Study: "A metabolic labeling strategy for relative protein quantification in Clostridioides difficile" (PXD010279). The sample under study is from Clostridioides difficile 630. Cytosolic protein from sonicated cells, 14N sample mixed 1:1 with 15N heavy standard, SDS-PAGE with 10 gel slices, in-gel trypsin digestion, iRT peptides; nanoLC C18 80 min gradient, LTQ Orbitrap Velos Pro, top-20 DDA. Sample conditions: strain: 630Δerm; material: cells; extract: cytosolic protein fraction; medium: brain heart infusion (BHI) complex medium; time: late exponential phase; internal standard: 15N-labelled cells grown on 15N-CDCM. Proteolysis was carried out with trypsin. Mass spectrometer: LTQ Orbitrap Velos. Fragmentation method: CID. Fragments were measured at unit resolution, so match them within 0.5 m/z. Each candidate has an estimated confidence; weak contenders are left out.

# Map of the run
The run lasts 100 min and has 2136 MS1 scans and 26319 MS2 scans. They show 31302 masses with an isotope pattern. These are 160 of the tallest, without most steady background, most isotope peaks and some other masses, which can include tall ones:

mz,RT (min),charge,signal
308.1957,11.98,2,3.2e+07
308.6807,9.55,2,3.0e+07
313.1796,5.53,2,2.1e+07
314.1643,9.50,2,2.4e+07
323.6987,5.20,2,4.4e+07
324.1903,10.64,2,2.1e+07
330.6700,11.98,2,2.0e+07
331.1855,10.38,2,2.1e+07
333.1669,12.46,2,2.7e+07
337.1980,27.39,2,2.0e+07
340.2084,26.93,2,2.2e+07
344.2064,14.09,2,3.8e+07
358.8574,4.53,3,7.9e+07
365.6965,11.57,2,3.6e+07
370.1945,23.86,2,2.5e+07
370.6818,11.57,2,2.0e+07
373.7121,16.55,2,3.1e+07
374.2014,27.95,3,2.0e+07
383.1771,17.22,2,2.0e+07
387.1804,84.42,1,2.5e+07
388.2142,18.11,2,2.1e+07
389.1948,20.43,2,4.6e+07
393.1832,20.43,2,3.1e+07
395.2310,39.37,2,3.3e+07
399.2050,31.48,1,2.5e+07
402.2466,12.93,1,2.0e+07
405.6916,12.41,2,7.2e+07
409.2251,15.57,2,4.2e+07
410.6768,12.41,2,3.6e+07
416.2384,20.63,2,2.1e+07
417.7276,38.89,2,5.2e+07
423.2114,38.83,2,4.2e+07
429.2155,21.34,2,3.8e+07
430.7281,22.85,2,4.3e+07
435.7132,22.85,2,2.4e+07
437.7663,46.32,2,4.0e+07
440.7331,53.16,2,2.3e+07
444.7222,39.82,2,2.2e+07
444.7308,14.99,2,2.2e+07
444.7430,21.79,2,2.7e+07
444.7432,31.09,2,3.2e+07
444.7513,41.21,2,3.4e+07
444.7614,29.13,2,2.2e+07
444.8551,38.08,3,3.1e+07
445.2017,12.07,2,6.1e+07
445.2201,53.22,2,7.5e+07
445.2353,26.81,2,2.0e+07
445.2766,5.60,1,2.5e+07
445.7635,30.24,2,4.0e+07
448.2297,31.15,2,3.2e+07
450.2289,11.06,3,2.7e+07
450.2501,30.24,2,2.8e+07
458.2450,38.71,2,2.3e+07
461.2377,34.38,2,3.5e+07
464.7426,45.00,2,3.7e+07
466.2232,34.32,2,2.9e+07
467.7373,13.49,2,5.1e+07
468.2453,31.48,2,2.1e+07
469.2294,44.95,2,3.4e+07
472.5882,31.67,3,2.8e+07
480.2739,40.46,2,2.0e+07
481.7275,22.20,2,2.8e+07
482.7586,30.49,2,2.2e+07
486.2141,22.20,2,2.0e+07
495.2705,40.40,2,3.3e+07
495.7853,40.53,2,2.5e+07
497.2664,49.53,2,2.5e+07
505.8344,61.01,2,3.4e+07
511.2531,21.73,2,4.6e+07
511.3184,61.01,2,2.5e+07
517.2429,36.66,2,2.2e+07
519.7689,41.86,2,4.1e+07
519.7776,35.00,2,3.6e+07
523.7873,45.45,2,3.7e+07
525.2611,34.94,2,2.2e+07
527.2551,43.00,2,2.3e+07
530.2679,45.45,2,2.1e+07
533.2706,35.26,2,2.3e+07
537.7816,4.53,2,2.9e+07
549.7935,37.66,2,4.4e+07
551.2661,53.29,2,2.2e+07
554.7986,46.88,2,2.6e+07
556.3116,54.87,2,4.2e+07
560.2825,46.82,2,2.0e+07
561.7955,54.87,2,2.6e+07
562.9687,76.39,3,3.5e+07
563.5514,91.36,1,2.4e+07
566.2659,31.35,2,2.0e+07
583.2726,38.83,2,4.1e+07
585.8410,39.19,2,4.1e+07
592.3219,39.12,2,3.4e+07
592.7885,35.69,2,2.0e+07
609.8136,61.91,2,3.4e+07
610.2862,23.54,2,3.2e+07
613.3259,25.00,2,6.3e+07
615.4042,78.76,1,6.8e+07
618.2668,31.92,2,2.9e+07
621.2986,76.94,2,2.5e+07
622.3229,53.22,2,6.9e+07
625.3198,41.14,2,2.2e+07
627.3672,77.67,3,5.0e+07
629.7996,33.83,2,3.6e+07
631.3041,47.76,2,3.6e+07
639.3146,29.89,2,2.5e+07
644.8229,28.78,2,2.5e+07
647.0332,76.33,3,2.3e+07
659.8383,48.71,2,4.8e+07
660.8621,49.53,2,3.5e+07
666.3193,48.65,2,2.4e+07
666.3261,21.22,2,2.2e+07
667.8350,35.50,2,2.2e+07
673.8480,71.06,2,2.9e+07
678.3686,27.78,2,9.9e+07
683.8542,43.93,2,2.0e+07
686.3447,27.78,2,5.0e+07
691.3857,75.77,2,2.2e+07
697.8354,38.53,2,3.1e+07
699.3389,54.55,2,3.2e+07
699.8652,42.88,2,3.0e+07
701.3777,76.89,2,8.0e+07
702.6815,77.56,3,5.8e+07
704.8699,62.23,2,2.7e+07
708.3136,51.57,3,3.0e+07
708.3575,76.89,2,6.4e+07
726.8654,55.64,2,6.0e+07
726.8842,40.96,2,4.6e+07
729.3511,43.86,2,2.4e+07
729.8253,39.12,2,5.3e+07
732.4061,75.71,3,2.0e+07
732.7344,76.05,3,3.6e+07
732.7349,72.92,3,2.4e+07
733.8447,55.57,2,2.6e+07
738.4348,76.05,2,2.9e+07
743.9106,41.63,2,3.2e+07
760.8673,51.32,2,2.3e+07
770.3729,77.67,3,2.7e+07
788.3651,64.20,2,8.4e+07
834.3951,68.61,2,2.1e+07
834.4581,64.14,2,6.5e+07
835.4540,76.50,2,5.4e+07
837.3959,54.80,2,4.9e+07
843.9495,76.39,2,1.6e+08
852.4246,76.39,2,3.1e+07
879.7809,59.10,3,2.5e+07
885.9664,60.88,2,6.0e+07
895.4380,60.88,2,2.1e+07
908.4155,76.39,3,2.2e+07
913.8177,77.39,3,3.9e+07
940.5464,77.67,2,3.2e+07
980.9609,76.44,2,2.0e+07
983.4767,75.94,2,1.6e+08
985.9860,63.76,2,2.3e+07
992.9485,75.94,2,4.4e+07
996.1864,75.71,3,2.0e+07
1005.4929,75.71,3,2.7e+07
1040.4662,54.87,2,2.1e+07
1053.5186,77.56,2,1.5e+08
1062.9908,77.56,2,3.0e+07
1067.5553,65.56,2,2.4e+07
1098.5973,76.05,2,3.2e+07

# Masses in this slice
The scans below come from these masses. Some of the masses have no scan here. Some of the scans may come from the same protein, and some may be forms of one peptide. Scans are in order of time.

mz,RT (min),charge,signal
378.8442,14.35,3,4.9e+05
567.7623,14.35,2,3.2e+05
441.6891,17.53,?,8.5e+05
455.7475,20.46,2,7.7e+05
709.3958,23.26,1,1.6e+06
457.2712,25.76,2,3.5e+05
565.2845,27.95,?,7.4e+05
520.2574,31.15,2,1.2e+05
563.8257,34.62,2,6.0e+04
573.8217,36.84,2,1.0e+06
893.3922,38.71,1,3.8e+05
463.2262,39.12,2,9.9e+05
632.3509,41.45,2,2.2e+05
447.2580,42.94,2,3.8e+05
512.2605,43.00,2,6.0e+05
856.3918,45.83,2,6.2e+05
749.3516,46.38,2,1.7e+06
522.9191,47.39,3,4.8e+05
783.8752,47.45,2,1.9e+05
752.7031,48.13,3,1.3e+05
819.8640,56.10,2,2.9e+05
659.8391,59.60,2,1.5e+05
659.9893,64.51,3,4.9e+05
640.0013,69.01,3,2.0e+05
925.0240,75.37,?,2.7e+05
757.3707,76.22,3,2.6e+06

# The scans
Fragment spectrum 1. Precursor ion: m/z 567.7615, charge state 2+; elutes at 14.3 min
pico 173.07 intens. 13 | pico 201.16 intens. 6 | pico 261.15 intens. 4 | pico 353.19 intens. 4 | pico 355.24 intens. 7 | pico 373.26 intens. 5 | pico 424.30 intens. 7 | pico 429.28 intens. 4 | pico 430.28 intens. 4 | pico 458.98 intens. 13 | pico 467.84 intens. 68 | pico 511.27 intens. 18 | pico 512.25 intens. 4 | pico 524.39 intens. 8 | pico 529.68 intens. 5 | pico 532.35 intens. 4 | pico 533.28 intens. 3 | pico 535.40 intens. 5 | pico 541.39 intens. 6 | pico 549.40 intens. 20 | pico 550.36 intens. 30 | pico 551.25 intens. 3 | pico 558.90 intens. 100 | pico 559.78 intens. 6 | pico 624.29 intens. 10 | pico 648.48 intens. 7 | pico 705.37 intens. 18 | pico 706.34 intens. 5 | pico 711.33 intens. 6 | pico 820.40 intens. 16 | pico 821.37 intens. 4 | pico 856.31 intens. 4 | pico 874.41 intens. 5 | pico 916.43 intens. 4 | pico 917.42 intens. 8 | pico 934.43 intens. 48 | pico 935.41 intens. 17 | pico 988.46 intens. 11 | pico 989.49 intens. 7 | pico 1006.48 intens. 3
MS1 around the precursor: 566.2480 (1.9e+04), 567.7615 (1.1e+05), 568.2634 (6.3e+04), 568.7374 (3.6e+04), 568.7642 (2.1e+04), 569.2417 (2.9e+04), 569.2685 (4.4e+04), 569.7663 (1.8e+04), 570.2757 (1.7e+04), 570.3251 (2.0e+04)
Interpreted peaks: 173.07 -> a2 | 201.16 -> b2 | 261.15 -> y2 | 353.19 -> y6 2+ | 424.30 -> y3 | 430.28 -> b4 | 458.98 -> y8-H2O 2+ | 467.84 -> y8 2+ | 511.27 -> y4 | 512.25 -> y4 isotope | 524.39 -> y9 2+ | 558.90 -> precursor-H2O 2+ | 624.29 -> b6 | 648.48 -> y5 | 705.37 -> y6 | 706.34 -> y6 isotope | 711.33 -> b7 | 820.40 -> y7 | 821.37 -> y7 isotope | 856.31 -> b8-H2O | 874.41 -> b8 | 916.43 -> y8-H2O | 917.42 -> y8-NH3 | 934.43 -> y8 | 935.41 -> y8 isotope | 988.46 -> b9 | 989.49 -> b9 isotope
Peptide call: SINDGHSYNK
Confidence: 0.99
Source protein: M18 family aminopeptidase (CD630_03290, Q18D72)

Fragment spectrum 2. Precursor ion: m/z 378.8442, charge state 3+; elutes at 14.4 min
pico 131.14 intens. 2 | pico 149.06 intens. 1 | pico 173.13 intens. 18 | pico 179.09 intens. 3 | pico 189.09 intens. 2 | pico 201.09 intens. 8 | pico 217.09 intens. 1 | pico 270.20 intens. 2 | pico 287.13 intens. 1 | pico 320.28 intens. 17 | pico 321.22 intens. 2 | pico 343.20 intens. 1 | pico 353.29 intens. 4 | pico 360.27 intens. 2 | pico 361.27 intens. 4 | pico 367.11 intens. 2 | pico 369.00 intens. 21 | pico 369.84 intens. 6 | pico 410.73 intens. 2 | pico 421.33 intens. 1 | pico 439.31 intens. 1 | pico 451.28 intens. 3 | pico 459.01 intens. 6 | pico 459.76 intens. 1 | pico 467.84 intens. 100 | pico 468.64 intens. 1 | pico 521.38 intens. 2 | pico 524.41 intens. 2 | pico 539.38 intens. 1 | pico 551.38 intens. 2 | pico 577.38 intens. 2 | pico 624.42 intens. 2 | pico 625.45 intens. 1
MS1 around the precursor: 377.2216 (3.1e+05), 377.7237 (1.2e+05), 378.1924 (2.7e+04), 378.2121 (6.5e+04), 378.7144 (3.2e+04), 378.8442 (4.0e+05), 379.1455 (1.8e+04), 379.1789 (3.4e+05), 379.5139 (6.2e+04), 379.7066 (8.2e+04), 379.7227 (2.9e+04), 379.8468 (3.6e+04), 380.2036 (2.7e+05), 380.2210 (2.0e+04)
The same neutral mass as scan 1, at another charge and at about the same time. Shared peaks include that scan's b2, b6, y6 2+ and y8 2+.
Interpreted peaks: 173.13 -> a2 | 201.09 -> b2 | 353.29 -> y6 2+ | 467.84 -> y8 2+ | 624.42 -> b6 | 625.45 -> b6 isotope
Peptide call: SINDGHSYNK
Confidence: 0.99
Source protein: M18 family aminopeptidase (CD630_03290, Q18D72)

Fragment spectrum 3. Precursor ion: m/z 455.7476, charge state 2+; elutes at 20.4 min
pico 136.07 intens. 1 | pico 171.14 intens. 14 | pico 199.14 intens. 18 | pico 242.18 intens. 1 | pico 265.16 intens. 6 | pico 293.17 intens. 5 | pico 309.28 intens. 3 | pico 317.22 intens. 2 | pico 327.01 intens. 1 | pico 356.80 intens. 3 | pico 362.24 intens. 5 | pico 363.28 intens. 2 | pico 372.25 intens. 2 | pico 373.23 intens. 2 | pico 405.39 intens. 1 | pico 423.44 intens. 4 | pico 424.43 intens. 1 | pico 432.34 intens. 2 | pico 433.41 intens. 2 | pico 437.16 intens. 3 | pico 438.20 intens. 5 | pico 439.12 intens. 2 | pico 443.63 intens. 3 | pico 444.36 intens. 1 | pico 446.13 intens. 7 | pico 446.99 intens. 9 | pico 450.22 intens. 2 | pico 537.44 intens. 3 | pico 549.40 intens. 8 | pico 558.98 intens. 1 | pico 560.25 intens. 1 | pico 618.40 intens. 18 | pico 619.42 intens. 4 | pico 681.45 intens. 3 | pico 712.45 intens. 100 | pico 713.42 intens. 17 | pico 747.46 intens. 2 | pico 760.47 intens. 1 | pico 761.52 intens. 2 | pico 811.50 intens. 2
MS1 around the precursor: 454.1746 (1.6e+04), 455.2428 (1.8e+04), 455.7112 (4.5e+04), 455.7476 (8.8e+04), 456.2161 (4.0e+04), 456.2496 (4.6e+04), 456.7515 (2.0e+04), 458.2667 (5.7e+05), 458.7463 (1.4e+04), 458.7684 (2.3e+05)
Interpreted peaks: 136.07 -> imm. Y | 171.14 -> a2 | 199.14 -> b2 | 356.80 -> y6 2+ | 362.24 -> b3 | 446.99 -> precursor-H2O 2+ | 450.22 -> y4 | 549.40 -> y5 | 712.45 -> y6 | 713.42 -> y6 isotope | 811.50 -> y7
Peptide call: VVYVSSEK
Confidence: 0.99
Source protein: Chromosomal replication initiator protein DnaA (dnaA, Q18C85)

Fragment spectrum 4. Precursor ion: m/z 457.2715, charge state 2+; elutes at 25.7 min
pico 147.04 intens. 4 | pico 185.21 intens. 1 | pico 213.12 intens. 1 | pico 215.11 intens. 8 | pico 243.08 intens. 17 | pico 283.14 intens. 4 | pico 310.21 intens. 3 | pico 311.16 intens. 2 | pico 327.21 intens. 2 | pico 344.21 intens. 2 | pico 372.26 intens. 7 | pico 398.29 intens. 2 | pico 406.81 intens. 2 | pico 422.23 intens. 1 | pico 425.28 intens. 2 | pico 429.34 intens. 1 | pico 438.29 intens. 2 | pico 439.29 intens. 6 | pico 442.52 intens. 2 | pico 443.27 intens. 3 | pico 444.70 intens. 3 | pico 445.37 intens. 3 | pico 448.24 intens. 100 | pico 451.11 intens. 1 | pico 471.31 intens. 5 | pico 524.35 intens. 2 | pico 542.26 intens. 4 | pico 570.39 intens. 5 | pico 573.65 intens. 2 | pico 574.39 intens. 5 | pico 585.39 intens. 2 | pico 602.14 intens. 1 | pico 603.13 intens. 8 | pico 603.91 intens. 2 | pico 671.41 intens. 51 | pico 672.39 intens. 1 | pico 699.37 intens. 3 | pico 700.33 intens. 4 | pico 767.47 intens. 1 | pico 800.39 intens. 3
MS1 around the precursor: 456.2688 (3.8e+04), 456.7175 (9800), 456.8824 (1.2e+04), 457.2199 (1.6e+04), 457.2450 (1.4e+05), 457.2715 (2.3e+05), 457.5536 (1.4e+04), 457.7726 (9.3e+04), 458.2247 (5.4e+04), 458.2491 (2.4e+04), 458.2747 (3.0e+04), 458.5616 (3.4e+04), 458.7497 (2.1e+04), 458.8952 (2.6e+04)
Interpreted peaks: 147.04 -> y1 | 215.11 -> a2 | 243.08 -> b2 | 344.21 -> b3 | 372.26 -> y3 | 425.28 -> b4-H2O | 443.27 -> b4 | 448.24 -> precursor-H2O 2+ | 471.31 -> y4 | 524.35 -> b5-H2O | 542.26 -> b5 | 570.39 -> y5 | 671.41 -> y6 | 672.39 -> y6 isotope | 767.47 -> b7 | 800.39 -> y7
Peptide call: IETVVPQK
Confidence: 0.99
Source protein: GTP cyclohydrolase 1 type 2 homolog (CD630_14570, Q18BX9)

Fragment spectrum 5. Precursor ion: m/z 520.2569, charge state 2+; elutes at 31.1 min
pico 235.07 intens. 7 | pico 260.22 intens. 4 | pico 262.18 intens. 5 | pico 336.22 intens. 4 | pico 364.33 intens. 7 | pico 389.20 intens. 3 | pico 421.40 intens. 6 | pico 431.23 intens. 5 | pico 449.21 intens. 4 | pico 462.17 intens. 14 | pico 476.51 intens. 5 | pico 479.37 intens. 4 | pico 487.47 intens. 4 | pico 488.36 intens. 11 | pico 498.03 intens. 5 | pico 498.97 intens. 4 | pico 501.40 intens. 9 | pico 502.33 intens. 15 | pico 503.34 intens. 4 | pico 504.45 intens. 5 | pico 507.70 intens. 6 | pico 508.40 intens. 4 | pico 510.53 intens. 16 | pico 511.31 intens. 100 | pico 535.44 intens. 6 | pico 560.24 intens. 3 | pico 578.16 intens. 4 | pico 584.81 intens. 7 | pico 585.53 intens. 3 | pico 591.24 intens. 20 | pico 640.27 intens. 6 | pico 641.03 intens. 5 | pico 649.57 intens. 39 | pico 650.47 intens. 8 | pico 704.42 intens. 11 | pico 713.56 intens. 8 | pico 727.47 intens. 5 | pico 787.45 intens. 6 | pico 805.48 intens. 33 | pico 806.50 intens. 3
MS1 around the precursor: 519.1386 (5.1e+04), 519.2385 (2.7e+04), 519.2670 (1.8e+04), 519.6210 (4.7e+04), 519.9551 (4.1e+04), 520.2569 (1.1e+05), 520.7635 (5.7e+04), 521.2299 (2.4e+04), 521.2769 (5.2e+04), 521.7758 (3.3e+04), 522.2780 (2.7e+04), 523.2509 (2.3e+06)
Interpreted peaks: 235.07 -> b2 | 262.18 -> y2 | 336.22 -> b3 | 431.23 -> b4-H2O | 449.21 -> b4 | 462.17 -> y4 | 511.31 -> precursor-H2O 2+ | 560.24 -> b5-H2O | 578.16 -> b5 | 591.24 -> y5 | 704.42 -> y6 | 787.45 -> y7-H2O | 805.48 -> y7 | 806.50 -> y7 isotope
Peptide call: SM[Oxidation]TLESLSR
Confidence: 0.99
Source protein: GTP cyclohydrolase 1 type 2 homolog (CD630_14570, Q18BX9)

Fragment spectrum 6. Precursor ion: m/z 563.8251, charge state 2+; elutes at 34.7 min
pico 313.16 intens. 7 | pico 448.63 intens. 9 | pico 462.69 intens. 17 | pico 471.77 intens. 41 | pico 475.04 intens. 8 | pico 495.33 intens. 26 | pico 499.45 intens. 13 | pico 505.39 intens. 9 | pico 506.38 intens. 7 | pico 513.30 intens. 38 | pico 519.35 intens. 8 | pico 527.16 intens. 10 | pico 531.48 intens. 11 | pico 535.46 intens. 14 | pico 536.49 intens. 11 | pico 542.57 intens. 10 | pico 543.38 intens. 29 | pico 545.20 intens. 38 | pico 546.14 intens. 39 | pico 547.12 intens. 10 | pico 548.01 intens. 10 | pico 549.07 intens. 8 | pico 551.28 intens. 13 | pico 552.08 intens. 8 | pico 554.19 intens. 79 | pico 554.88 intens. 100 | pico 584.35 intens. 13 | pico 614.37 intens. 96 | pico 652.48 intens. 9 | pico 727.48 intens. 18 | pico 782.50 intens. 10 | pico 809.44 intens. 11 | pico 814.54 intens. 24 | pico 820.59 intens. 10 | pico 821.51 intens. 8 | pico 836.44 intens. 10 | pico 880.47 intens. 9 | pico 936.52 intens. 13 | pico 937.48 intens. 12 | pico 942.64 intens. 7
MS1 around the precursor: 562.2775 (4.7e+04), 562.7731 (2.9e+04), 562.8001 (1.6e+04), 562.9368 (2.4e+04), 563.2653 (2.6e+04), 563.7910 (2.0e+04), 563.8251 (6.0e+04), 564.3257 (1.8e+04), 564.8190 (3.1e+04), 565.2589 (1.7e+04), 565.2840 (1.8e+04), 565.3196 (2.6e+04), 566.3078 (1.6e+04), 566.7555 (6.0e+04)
Interpreted peaks: 313.16 -> b3 | 471.77 -> y9 2+ | 495.33 -> b5-H2O | 513.30 -> b5 | 543.38 -> y5 | 554.88 -> precursor-H2O 2+ | 584.35 -> b6 | 614.37 -> y6 | 727.48 -> y7 | 814.54 -> y8 | 942.64 -> y9
Peptide call: AIQSLAPVAEK
Confidence: 0.98
Source protein: Histidinol dehydrogenase (hisD, Q186D5)

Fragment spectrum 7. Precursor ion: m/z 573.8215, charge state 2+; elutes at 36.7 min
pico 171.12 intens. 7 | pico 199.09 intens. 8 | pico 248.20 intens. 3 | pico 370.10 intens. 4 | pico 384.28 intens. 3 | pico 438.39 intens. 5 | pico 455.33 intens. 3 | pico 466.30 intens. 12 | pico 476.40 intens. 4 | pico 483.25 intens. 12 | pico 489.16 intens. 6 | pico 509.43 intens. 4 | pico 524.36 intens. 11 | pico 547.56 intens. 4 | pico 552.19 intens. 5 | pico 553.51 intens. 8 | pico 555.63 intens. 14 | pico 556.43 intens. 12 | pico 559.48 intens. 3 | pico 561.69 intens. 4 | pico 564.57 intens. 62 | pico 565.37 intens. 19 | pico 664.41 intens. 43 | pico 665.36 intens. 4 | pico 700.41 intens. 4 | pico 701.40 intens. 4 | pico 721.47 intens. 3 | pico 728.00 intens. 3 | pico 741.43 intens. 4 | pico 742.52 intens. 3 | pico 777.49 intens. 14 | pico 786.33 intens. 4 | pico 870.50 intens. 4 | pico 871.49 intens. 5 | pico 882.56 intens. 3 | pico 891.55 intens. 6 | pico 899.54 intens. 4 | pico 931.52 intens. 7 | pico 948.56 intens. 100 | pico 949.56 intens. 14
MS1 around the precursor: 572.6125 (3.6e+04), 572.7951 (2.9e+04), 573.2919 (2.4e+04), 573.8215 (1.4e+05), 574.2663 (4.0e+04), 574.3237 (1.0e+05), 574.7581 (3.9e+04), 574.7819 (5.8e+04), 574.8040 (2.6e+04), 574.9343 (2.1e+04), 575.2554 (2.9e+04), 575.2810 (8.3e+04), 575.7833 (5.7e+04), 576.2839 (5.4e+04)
Interpreted peaks: 171.12 -> a2 | 199.09 -> b2 | 248.20 -> y2 | 455.33 -> a5 | 466.30 -> b5-NH3 | 476.40 -> y4 | 483.25 -> b5 | 524.36 -> y10 2+ | 559.48 -> y5-H2O | 564.57 -> precursor-H2O 2+ | 664.41 -> y6 | 665.36 -> y6 isotope | 777.49 -> y7 | 786.33 -> b8 | 871.49 -> a9 | 882.56 -> b9-NH3 | 891.55 -> y8 | 899.54 -> b9 | 931.52 -> y9-NH3 | 948.56 -> y9 | 949.56 -> y9 isotope
Peptide call: VVGNLSTDITK
Confidence: 0.99
Source protein: GTP cyclohydrolase 1 type 2 homolog (CD630_14570, Q18BX9)

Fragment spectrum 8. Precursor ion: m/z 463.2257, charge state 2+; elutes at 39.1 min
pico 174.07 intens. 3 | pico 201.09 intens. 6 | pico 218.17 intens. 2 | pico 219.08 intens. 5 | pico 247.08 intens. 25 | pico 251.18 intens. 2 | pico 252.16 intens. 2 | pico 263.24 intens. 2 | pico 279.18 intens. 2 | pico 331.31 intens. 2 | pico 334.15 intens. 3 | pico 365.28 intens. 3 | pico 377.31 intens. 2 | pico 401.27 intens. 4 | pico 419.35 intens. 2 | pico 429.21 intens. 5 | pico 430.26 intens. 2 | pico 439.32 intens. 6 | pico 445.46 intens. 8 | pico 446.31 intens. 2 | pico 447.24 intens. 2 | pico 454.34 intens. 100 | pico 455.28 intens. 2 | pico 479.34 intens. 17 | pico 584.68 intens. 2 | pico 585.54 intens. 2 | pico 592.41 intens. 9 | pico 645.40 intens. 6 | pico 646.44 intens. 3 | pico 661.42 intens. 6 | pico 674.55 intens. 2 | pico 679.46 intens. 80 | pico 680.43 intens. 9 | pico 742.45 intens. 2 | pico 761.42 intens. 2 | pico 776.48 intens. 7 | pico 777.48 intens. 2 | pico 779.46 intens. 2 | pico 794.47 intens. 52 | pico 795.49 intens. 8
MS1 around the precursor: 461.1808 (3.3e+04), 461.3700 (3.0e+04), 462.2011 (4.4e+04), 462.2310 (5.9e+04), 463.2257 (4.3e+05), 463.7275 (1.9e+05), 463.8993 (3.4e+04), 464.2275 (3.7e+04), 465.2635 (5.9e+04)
Interpreted peaks: 201.09 -> y2-NH3 | 218.17 -> y2 | 219.08 -> a2 | 247.08 -> b2 | 334.15 -> b3 | 365.28 -> y3 | 429.21 -> b4-H2O | 447.24 -> b4 | 454.34 -> precursor-H2O 2+ | 479.34 -> y4 | 592.41 -> y5 | 661.42 -> y6-H2O | 679.46 -> y6 | 680.43 -> y6 isotope | 761.42 -> b7-H2O | 776.48 -> y7-H2O | 794.47 -> y7 | 795.49 -> y7 isotope
Peptide call: MDSINFAK
Confidence: 0.99
Source protein: M18 family aminopeptidase (CD630_03290, Q18D72)

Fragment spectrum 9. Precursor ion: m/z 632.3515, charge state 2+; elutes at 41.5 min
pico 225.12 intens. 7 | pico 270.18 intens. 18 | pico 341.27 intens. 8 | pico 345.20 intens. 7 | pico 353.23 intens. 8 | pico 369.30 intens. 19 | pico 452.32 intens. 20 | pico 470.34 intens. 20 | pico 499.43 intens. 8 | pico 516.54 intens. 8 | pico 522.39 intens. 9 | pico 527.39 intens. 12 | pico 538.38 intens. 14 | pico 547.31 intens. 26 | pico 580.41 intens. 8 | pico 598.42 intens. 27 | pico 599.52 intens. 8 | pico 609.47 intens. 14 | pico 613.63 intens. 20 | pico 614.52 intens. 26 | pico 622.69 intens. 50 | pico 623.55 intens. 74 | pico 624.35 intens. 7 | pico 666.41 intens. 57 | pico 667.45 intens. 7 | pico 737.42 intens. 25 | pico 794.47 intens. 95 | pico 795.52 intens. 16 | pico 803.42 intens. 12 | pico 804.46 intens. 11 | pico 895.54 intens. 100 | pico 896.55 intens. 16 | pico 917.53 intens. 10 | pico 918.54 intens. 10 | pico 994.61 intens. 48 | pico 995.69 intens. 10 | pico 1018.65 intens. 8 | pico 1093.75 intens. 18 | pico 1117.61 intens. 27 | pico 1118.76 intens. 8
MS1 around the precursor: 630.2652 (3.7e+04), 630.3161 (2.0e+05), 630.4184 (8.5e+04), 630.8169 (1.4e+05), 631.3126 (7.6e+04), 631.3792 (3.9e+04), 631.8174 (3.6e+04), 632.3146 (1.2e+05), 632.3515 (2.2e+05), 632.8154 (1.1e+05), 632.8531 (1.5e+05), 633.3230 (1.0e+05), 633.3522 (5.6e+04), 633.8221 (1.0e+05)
Interpreted peaks: 270.18 -> b3 | 341.27 -> a4 | 369.30 -> b4 | 452.32 -> b5-H2O | 470.34 -> b5 | 499.43 -> a6 | 522.39 -> y4 | 527.39 -> b6 | 538.38 -> y11-H2O 2+ | 547.31 -> y11 2+ | 580.41 -> b7-H2O | 598.42 -> b7 | 599.52 -> b7 isotope | 609.47 -> y5 | 623.55 -> precursor-H2O 2+ | 666.41 -> y6 | 667.45 -> y6 isotope | 737.42 -> y7 | 794.47 -> y8 | 795.52 -> y8 isotope | 895.54 -> y9 | 896.55 -> y9 isotope | 994.61 -> y10 | 995.69 -> y10 isotope | 1018.65 -> b11 | 1093.75 -> y11 | 1117.61 -> b12 | 1118.76 -> b12 isotope
Peptide call: VAVVTGAGSEFVK
Confidence: 0.99
Source protein: GTP cyclohydrolase 1 type 2 homolog (CD630_14570, Q18BX9)

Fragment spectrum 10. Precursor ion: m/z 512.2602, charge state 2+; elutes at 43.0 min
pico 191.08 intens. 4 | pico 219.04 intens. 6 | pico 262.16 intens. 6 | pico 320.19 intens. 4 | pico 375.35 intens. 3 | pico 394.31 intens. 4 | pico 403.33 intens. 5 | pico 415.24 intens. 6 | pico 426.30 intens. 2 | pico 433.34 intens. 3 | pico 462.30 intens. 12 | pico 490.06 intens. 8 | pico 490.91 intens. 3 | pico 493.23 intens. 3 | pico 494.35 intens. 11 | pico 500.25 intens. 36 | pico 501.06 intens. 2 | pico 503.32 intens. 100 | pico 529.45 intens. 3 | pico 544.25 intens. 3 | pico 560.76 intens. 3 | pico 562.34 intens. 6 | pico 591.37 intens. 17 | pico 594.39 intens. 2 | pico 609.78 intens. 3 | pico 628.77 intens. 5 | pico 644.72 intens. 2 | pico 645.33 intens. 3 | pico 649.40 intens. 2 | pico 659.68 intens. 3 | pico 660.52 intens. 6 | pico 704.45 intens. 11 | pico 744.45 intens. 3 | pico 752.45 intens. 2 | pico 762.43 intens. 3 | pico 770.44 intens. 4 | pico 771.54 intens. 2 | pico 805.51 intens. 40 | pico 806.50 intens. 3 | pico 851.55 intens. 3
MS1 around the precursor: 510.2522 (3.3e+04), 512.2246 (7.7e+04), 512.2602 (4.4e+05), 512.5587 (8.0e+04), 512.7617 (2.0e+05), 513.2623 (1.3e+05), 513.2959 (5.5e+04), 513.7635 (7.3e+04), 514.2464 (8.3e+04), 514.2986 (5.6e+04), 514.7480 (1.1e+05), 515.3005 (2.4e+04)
Against scan 5, this peptide measures about 15.99 Da lighter. The peaks in common include that scan's y2, y4, y5, y6 and y7. Shifted by that mass: scan 5's b2 to 219.04, b3 to 320.19, b4 to 433.34, b5 to 562.34.
Interpreted peaks: 191.08 -> a2 | 219.04 -> b2 | 262.16 -> y2 | 320.19 -> b3 | 375.35 -> y3 | 403.33 -> y7 2+ | 415.24 -> b4-H2O | 433.34 -> b4 | 462.30 -> y4 | 503.32 -> precursor-H2O 2+ | 544.25 -> b5-H2O | 562.34 -> b5 | 591.37 -> y5 | 649.40 -> b6 | 704.45 -> y6 | 744.45 -> b7-H2O | 762.43 -> b7 | 805.51 -> y7 | 806.50 -> y7 isotope
Peptide call: SMTLESLSR
Confidence: 0.99
Source protein: GTP cyclohydrolase 1 type 2 homolog (CD630_14570, Q18BX9)

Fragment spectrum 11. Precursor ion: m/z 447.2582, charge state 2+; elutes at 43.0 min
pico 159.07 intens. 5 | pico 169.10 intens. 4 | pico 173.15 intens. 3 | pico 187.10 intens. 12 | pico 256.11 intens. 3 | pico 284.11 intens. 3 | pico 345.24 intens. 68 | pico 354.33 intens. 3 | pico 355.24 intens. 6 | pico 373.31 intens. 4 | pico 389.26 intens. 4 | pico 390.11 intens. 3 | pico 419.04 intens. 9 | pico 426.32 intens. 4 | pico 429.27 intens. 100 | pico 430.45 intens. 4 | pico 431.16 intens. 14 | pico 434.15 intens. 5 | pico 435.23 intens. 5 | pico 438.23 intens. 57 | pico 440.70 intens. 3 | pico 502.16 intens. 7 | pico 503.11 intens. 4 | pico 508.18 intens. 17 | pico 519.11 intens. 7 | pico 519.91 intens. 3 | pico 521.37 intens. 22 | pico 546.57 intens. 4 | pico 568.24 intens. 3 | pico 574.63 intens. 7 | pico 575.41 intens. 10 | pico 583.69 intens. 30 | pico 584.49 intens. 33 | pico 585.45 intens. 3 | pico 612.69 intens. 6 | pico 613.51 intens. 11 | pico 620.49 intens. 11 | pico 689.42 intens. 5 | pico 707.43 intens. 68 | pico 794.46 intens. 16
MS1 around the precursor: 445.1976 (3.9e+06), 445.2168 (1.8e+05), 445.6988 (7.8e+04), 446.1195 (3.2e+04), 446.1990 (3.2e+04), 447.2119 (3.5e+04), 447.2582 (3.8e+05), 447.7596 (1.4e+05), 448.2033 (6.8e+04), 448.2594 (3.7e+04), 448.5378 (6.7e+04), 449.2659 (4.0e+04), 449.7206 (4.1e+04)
Interpreted peaks: 159.07 -> a2 | 169.10 -> b2-H2O | 187.10 -> b2 | 256.11 -> b3-H2O | 345.24 -> y6-H2O 2+ or a4 | 354.33 -> y6 2+ | 355.24 -> b4-H2O | 373.31 -> b4 | 438.23 -> precursor-H2O 2+ | 521.37 -> y4 | 620.49 -> y5 | 689.42 -> y6-H2O | 707.43 -> y6 | 794.46 -> y7
Peptide call: VSSVFNLK
Confidence: 0.99
Source protein: Chromosomal replication initiator protein DnaA (dnaA, Q18C85)

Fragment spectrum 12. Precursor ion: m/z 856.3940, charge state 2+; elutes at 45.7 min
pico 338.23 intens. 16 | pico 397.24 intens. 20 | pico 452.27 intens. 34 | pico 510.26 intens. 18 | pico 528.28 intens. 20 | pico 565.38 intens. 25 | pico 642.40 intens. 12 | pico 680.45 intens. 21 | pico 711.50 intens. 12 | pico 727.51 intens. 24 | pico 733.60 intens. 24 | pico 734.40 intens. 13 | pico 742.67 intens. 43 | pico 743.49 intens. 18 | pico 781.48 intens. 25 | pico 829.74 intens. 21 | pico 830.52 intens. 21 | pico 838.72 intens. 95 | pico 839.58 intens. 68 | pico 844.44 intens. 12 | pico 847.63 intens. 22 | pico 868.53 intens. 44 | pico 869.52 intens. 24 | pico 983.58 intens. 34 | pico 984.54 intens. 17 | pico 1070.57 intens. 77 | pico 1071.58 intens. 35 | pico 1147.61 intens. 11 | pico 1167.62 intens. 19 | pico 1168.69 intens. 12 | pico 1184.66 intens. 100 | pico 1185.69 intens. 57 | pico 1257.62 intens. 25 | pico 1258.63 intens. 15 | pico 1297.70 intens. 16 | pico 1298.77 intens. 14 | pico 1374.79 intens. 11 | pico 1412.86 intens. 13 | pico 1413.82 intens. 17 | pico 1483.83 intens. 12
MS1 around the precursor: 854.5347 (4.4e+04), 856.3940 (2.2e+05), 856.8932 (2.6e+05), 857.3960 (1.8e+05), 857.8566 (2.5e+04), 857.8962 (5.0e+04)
Interpreted peaks: 338.23 -> y2 | 397.24 -> b4-H2O | 452.27 -> y3 | 510.26 -> b5-H2O | 528.28 -> b5 | 565.38 -> y4 | 642.40 -> b6 | 680.45 -> y5 | 711.50 -> b7-H2O | 733.60 -> y13-H2O 2+ | 742.67 -> y13 2+ | 781.48 -> y6 | 844.44 -> b8 | 847.63 -> precursor-H2O 2+ | 868.53 -> y7 | 869.52 -> y7 isotope | 983.58 -> y8 | 984.54 -> y8 isotope | 1070.57 -> y9 | 1071.58 -> y9 isotope | 1147.61 -> b11 | 1167.62 -> y10-NH3 | 1168.69 -> y10-NH3 isotope | 1184.66 -> y10 | 1185.69 -> y10 isotope | 1297.70 -> y11 | 1298.77 -> y11 isotope | 1374.79 -> b13 | 1412.86 -> y12 | 1483.83 -> y13
Peptide call: EVADLNSDSTDLNYR
Confidence: 0.99
Source protein: Chromosomal replication initiator protein DnaA (dnaA, Q18C85)

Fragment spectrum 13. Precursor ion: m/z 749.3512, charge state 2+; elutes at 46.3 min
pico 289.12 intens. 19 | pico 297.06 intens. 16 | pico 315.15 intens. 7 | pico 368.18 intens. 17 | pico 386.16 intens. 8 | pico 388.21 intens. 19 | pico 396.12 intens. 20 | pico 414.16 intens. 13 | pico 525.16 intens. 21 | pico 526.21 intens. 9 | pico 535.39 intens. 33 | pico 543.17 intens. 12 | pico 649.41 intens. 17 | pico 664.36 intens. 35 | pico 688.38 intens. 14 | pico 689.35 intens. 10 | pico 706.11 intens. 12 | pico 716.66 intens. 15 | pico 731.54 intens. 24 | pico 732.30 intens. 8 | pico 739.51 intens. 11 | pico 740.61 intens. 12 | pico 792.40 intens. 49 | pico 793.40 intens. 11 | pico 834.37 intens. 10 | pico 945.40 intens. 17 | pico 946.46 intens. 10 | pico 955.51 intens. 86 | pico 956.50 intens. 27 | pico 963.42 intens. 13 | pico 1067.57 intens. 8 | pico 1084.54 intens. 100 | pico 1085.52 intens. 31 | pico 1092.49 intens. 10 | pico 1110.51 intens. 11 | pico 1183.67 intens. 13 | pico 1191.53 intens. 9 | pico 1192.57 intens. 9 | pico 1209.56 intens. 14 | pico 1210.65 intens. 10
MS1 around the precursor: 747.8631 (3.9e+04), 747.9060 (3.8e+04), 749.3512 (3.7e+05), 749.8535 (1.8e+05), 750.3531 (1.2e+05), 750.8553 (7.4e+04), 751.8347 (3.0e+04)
Interpreted peaks: 289.12 -> y2 | 297.06 -> b3-H2O | 315.15 -> b3 | 386.16 -> a4 | 388.21 -> y3 | 396.12 -> b4-H2O | 414.16 -> b4 | 525.16 -> b5-H2O | 535.39 -> y4 | 543.17 -> b5 | 649.41 -> y10 2+ | 664.36 -> y5 | 688.38 -> b6-H2O | 740.61 -> precursor-H2O 2+ | 792.40 -> y6 | 793.40 -> y6 isotope | 834.37 -> b7 | 945.40 -> b8-H2O | 946.46 -> b8-H2O isotope | 955.51 -> y7 | 956.50 -> y7 isotope | 963.42 -> b8 | 1067.57 -> y8-NH3 | 1084.54 -> y8 | 1085.52 -> y8 isotope | 1092.49 -> b9-H2O | 1110.51 -> b9 | 1183.67 -> y9 | 1191.53 -> b10-H2O | 1209.56 -> b10 | 1210.65 -> b10 isotope
Peptide call: EANVEYQEFVNR
Confidence: 0.99
Source protein: M18 family aminopeptidase (CD630_03290, Q18D72)

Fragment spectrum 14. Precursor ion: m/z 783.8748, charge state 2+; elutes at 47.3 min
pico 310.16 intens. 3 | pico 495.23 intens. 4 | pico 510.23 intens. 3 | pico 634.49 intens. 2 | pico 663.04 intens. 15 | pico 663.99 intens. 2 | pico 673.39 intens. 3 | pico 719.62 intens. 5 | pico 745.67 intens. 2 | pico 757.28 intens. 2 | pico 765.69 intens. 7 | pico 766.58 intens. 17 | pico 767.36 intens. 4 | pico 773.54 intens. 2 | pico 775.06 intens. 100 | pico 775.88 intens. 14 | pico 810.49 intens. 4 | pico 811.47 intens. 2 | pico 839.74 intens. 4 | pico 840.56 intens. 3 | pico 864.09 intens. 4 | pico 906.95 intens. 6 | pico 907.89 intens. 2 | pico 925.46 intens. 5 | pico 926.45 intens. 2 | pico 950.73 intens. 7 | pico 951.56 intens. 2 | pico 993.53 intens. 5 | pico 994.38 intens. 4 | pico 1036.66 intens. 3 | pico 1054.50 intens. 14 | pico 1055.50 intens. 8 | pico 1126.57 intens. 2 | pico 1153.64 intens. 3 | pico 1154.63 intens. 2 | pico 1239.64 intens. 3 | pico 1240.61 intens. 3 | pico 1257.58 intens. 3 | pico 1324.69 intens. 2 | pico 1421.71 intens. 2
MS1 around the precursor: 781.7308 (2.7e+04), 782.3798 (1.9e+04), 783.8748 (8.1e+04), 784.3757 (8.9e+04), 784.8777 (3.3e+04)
Interpreted peaks: 310.16 -> y2 | 495.23 -> b5-H2O | 510.23 -> y4 | 634.49 -> y10 2+ | 663.04 -> y11 2+ | 673.39 -> y5 | 719.62 -> y12 2+ | 757.28 -> b7 | 775.06 -> precursor-H2O 2+ | 810.49 -> y6 | 811.47 -> y6 isotope | 925.46 -> y7 | 926.45 -> y7 isotope | 1054.50 -> y8 | 1055.50 -> y8 isotope | 1126.57 -> b10-H2O | 1153.64 -> y9 | 1154.63 -> y9 isotope | 1239.64 -> b11-H2O | 1257.58 -> b11 | 1324.69 -> y11
Peptide call: ELGNVEDHYSIYK
Confidence: 0.99
Source protein: M18 family aminopeptidase (CD630_03290, Q18D72)

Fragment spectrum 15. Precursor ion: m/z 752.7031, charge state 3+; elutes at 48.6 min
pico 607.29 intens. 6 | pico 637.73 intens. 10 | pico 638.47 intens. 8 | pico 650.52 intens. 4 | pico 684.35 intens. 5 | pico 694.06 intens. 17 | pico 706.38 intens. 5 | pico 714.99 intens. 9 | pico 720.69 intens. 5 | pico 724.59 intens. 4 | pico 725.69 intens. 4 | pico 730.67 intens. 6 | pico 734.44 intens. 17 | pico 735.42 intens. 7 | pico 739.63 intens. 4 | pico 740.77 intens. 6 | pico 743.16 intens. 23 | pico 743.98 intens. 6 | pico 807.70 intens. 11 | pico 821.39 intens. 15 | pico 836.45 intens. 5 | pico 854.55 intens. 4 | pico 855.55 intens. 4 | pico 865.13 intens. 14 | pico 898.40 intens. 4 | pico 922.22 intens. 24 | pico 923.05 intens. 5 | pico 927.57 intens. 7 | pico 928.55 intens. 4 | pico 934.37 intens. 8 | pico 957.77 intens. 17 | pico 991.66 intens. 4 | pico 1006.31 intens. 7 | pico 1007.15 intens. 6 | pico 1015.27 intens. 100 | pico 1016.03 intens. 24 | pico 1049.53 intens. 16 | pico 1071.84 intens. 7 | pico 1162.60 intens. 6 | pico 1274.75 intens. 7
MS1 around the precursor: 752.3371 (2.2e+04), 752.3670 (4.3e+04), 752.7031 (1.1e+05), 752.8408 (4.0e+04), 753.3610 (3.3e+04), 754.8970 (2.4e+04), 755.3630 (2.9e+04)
Interpreted peaks: 607.29 -> y5-H2O | 650.52 -> y11 2+ | 694.06 -> y12 2+ | 714.99 -> y19 3+ | 836.45 -> y7 | 865.13 -> y15 2+ | 922.22 -> y16 2+ | 957.77 -> y17 2+ | 1015.27 -> y18 2+
Peptide call: ILDANDNLSVQVHPNDEYAK isolated at M+1
Confidence: 0.95
Source protein: mannose-6-phosphate isomerase (pmi, Q182H9)

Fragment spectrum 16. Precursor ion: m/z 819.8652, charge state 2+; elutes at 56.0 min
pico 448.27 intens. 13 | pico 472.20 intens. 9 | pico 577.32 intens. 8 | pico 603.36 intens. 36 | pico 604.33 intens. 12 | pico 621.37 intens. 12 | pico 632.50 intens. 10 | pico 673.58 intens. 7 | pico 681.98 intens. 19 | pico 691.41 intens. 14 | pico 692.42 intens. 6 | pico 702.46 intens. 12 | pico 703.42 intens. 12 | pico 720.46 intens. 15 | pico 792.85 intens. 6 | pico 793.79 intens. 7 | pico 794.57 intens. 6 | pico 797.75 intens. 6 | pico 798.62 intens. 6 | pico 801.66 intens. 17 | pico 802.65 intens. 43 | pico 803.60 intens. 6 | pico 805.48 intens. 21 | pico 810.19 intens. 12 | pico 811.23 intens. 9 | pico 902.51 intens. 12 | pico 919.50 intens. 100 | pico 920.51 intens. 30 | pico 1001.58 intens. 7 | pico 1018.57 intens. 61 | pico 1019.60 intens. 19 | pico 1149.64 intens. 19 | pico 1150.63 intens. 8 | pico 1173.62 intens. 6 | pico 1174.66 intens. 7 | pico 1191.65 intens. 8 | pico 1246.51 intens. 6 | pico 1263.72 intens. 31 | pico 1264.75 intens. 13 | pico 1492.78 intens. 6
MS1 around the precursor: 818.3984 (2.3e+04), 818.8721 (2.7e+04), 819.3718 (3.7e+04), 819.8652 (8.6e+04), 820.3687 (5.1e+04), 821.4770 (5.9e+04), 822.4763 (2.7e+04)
Interpreted peaks: 448.27 -> y3 | 472.20 -> b4-H2O | 577.32 -> y4 | 603.36 -> b5-H2O | 621.37 -> b5 | 632.50 -> y10 2+ | 681.98 -> y11 2+ | 691.41 -> y5 | 702.46 -> b6-H2O | 703.42 -> b6-NH3 | 720.46 -> b6 | 805.48 -> y6 | 902.51 -> y7-NH3 | 919.50 -> y7 | 920.51 -> y7 isotope | 1001.58 -> y8-NH3 | 1018.57 -> y8 | 1019.60 -> y8 isotope | 1149.64 -> y9 | 1150.63 -> y9 isotope | 1173.62 -> b10-H2O | 1174.66 -> b10-NH3 | 1191.65 -> b10 | 1246.51 -> y10-NH3 | 1263.72 -> y10 | 1264.75 -> y10 isotope
Peptide call: EFVNMVNNNEWDK
Confidence: 0.99
Source protein: mannose-6-phosphate isomerase (pmi, Q182H9)

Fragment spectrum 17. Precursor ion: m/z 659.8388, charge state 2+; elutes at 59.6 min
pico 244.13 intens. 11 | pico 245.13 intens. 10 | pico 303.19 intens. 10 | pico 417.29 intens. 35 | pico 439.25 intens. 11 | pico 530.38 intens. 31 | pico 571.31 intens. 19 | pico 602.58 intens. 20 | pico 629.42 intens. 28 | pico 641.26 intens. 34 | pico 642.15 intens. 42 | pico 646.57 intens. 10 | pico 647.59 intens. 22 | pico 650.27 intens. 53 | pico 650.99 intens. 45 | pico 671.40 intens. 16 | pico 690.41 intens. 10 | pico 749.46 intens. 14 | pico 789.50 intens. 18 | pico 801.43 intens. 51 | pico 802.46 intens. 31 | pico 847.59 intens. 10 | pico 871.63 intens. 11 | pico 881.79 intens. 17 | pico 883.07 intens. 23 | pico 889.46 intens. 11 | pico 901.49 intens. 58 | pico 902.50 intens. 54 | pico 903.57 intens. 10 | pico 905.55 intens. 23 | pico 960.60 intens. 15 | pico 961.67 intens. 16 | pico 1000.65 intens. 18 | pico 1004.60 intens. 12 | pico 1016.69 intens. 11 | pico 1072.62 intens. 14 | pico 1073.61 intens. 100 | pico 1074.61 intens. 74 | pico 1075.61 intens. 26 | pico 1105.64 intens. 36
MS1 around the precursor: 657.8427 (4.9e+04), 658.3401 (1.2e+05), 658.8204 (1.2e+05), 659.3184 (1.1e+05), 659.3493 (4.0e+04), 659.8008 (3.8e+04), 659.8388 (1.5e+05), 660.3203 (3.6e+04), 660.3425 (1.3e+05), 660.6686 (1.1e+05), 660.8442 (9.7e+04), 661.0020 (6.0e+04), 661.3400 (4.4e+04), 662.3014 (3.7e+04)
Interpreted peaks: 303.19 -> y2 | 417.29 -> y3 | 530.38 -> y4 | 629.42 -> y5 | 650.99 -> precursor-H2O 2+ | 690.41 -> b6 | 789.50 -> b7 | 871.63 -> y7 | 1000.65 -> y8 | 1016.69 -> b9
Peptide call: NGFEELVLNQR
Confidence: 0.99
Source protein: M18 family aminopeptidase (CD630_03290, Q18D72)

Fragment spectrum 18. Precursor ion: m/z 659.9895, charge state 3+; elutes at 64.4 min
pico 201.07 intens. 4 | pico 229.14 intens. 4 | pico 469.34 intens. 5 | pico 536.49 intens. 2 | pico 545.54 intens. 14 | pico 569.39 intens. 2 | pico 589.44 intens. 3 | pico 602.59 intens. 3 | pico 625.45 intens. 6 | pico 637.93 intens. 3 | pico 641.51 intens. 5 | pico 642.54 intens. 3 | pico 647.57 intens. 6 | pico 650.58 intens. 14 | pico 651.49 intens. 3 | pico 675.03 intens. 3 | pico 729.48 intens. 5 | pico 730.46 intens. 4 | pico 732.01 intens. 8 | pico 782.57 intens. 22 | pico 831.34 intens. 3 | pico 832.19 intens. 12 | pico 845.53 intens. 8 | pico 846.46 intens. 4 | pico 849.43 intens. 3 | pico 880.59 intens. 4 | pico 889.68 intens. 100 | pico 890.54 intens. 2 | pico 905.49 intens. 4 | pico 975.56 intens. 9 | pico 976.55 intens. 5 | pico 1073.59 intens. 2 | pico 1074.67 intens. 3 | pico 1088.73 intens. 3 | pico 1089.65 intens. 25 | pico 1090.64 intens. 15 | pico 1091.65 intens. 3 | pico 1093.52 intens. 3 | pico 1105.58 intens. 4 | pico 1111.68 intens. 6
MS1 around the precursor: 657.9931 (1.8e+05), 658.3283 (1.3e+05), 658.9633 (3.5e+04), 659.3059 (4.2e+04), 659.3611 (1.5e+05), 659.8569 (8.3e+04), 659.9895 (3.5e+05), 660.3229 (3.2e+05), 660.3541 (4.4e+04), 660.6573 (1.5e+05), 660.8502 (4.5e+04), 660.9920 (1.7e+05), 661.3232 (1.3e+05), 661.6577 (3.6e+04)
Interpreted peaks: 201.07 -> b2 | 641.51 -> y5 | 675.03 -> y11 2+ | 729.48 -> b7 | 732.01 -> y12 2+ | 782.57 -> y13 2+ | 832.19 -> y14 2+ | 889.68 -> y15 2+
Peptide call: SIDVTNVPHINFDTDYK
Confidence: 0.90
Source protein: mannose-6-phosphate isomerase (pmi, Q182H9)

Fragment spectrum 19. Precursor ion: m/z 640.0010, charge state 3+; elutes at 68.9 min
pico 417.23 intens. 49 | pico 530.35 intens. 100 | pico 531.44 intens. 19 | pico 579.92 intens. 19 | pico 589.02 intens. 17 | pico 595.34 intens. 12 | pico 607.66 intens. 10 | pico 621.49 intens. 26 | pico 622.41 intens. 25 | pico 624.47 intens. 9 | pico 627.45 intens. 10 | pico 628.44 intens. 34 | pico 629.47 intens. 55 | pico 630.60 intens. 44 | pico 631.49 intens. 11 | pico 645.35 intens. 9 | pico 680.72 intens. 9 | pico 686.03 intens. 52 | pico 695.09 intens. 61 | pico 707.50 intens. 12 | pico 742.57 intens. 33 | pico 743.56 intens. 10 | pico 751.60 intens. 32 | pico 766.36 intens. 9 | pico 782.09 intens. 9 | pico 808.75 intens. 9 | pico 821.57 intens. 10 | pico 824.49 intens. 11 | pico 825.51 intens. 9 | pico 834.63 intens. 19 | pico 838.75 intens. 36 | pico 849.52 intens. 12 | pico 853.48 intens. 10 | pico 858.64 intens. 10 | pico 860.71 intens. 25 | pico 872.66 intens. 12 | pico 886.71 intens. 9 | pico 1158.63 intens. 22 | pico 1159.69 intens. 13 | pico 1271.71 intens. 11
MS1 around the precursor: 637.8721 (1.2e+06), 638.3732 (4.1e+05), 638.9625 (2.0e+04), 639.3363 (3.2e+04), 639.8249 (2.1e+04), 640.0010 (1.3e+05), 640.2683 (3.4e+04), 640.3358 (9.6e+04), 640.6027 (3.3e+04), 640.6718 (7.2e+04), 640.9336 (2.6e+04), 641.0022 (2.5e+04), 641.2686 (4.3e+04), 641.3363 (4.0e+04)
Compared with scan 17, the neutral mass is about 599.32 Da heavier. Recurring here: scan 17's y3, y4 and y5.
Interpreted peaks: 417.23 -> y3 | 530.35 -> y4 | 531.44 -> y4 isotope | 579.92 -> b10-H2O 2+ | 589.02 -> b10 2+ | 629.47 -> y5 | 645.35 -> b11 2+ | 686.03 -> b12-H2O 2+ | 695.09 -> b12 2+ | 742.57 -> y6 | 743.56 -> y6 isotope | 751.60 -> b13 2+ | 782.09 -> y13 2+ | 808.75 -> b14 2+ | 838.75 -> y14 2+ | 853.48 -> y7-H2O | 872.66 -> b15 2+ | 1158.63 -> b10-H2O | 1159.69 -> b10-H2O isotope | 1271.71 -> b11-H2O
Peptide call: EILDKN[Deamidated]GFEELVLNQR
Confidence: 0.90
Source protein: M18 family aminopeptidase (CD630_03290, Q18D72)

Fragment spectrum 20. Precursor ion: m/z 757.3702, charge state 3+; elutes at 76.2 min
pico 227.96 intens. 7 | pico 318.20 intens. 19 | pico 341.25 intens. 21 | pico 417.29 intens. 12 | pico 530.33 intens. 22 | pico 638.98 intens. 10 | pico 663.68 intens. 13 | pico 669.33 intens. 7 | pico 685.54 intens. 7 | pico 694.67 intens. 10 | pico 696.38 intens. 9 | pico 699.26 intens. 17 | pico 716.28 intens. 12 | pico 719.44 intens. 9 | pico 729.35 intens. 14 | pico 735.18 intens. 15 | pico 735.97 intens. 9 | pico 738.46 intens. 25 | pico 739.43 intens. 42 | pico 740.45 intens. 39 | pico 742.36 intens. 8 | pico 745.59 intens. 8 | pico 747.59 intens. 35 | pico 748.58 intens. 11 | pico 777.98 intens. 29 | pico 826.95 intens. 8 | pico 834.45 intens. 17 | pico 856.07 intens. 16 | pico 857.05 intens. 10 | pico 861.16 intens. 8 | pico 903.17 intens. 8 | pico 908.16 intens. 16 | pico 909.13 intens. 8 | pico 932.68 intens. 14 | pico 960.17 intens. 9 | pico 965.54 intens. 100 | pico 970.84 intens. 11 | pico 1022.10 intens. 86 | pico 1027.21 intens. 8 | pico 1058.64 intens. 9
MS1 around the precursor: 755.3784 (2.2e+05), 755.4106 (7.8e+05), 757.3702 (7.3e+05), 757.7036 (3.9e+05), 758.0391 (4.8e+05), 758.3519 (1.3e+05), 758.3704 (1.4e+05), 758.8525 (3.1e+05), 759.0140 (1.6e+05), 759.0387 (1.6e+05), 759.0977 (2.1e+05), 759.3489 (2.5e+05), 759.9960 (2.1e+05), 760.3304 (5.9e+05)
Interpreted peaks: 227.96 -> b2 | 341.25 -> b3 | 638.98 -> y12 2+ | 696.38 -> y13 2+ | 716.28 -> b6 | 719.44 -> y19 3+ | 777.98 -> y14 2+ | 834.45 -> y15 2+ | 908.16 -> y16 2+ | 965.54 -> y17 2+ | 1022.10 -> y18 2+
Peptide call: NLIDFIYDSPSSFHAVESTK
Confidence: 0.90
Source protein: M18 family aminopeptidase (CD630_03290, Q18D72)

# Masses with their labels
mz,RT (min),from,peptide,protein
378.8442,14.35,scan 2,SINDGHSYNK,M18 family aminopeptidase (Q18D72)
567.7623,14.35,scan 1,SINDGHSYNK,M18 family aminopeptidase (Q18D72)
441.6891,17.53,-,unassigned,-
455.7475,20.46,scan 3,VVYVSSEK,dnaA
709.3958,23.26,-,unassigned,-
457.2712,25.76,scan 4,IETVVPQK,GTP cyclohydrolase 1 type 2 homolog (Q18BX9)
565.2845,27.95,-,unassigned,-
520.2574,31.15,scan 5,SM[Oxidation]TLESLSR,GTP cyclohydrolase 1 type 2 homolog (Q18BX9)
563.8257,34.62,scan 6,AIQSLAPVAEK,hisD
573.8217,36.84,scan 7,VVGNLSTDITK,GTP cyclohydrolase 1 type 2 homolog (Q18BX9)
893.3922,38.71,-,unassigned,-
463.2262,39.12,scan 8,MDSINFAK,M18 family aminopeptidase (Q18D72)
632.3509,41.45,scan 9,VAVVTGAGSEFVK,GTP cyclohydrolase 1 type 2 homolog (Q18BX9)
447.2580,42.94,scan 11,VSSVFNLK,dnaA
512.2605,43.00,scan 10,SMTLESLSR,GTP cyclohydrolase 1 type 2 homolog (Q18BX9)
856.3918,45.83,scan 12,EVADLNSDSTDLNYR,dnaA
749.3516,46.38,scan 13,EANVEYQEFVNR,M18 family aminopeptidase (Q18D72)
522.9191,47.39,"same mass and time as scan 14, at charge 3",ELGNVEDHYSIYK,M18 family aminopeptidase (Q18D72)
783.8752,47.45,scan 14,ELGNVEDHYSIYK,M18 family aminopeptidase (Q18D72)
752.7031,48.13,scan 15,ILDANDNLSVQVHPNDEYAK isolated at M+1,pmi
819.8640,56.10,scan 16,EFVNMVNNNEWDK,pmi
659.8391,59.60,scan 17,NGFEELVLNQR,M18 family aminopeptidase (Q18D72)
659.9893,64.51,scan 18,SIDVTNVPHINFDTDYK,pmi
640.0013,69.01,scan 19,EILDKN[Deamidated]GFEELVLNQR,M18 family aminopeptidase (Q18D72)
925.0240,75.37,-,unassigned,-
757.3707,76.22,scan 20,NLIDFIYDSPSSFHAVESTK,M18 family aminopeptidase (Q18D72)

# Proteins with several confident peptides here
- Scans 1, 2, 8, 13, 14, 17, 19 and 20: 7 peptides of M18 family aminopeptidase (CD630_03290, Q18D72). These scans cover residues 1-44, 164-173, 365-376 and 412-424 of its 432 residues.
- Scans 3, 11 and 12: 3 peptides of Chromosomal replication initiator protein DnaA (dnaA, Q18C85). These scans cover residues 83-97, 169-176 and 355-362 of its 439 residues.
- Scans 4, 5, 7, 9 and 10: 4 peptides of GTP cyclohydrolase 1 type 2 homolog (CD630_14570, Q18BX9). These scans cover residues 200-207, 250-258 and 271-294 of its 365 residues.
- Scans 15, 16 and 18: 3 peptides of mannose-6-phosphate isomerase (pmi, Q182H9). These scans cover residues 84-103, 138-150 and 212-228 of its 314 residues.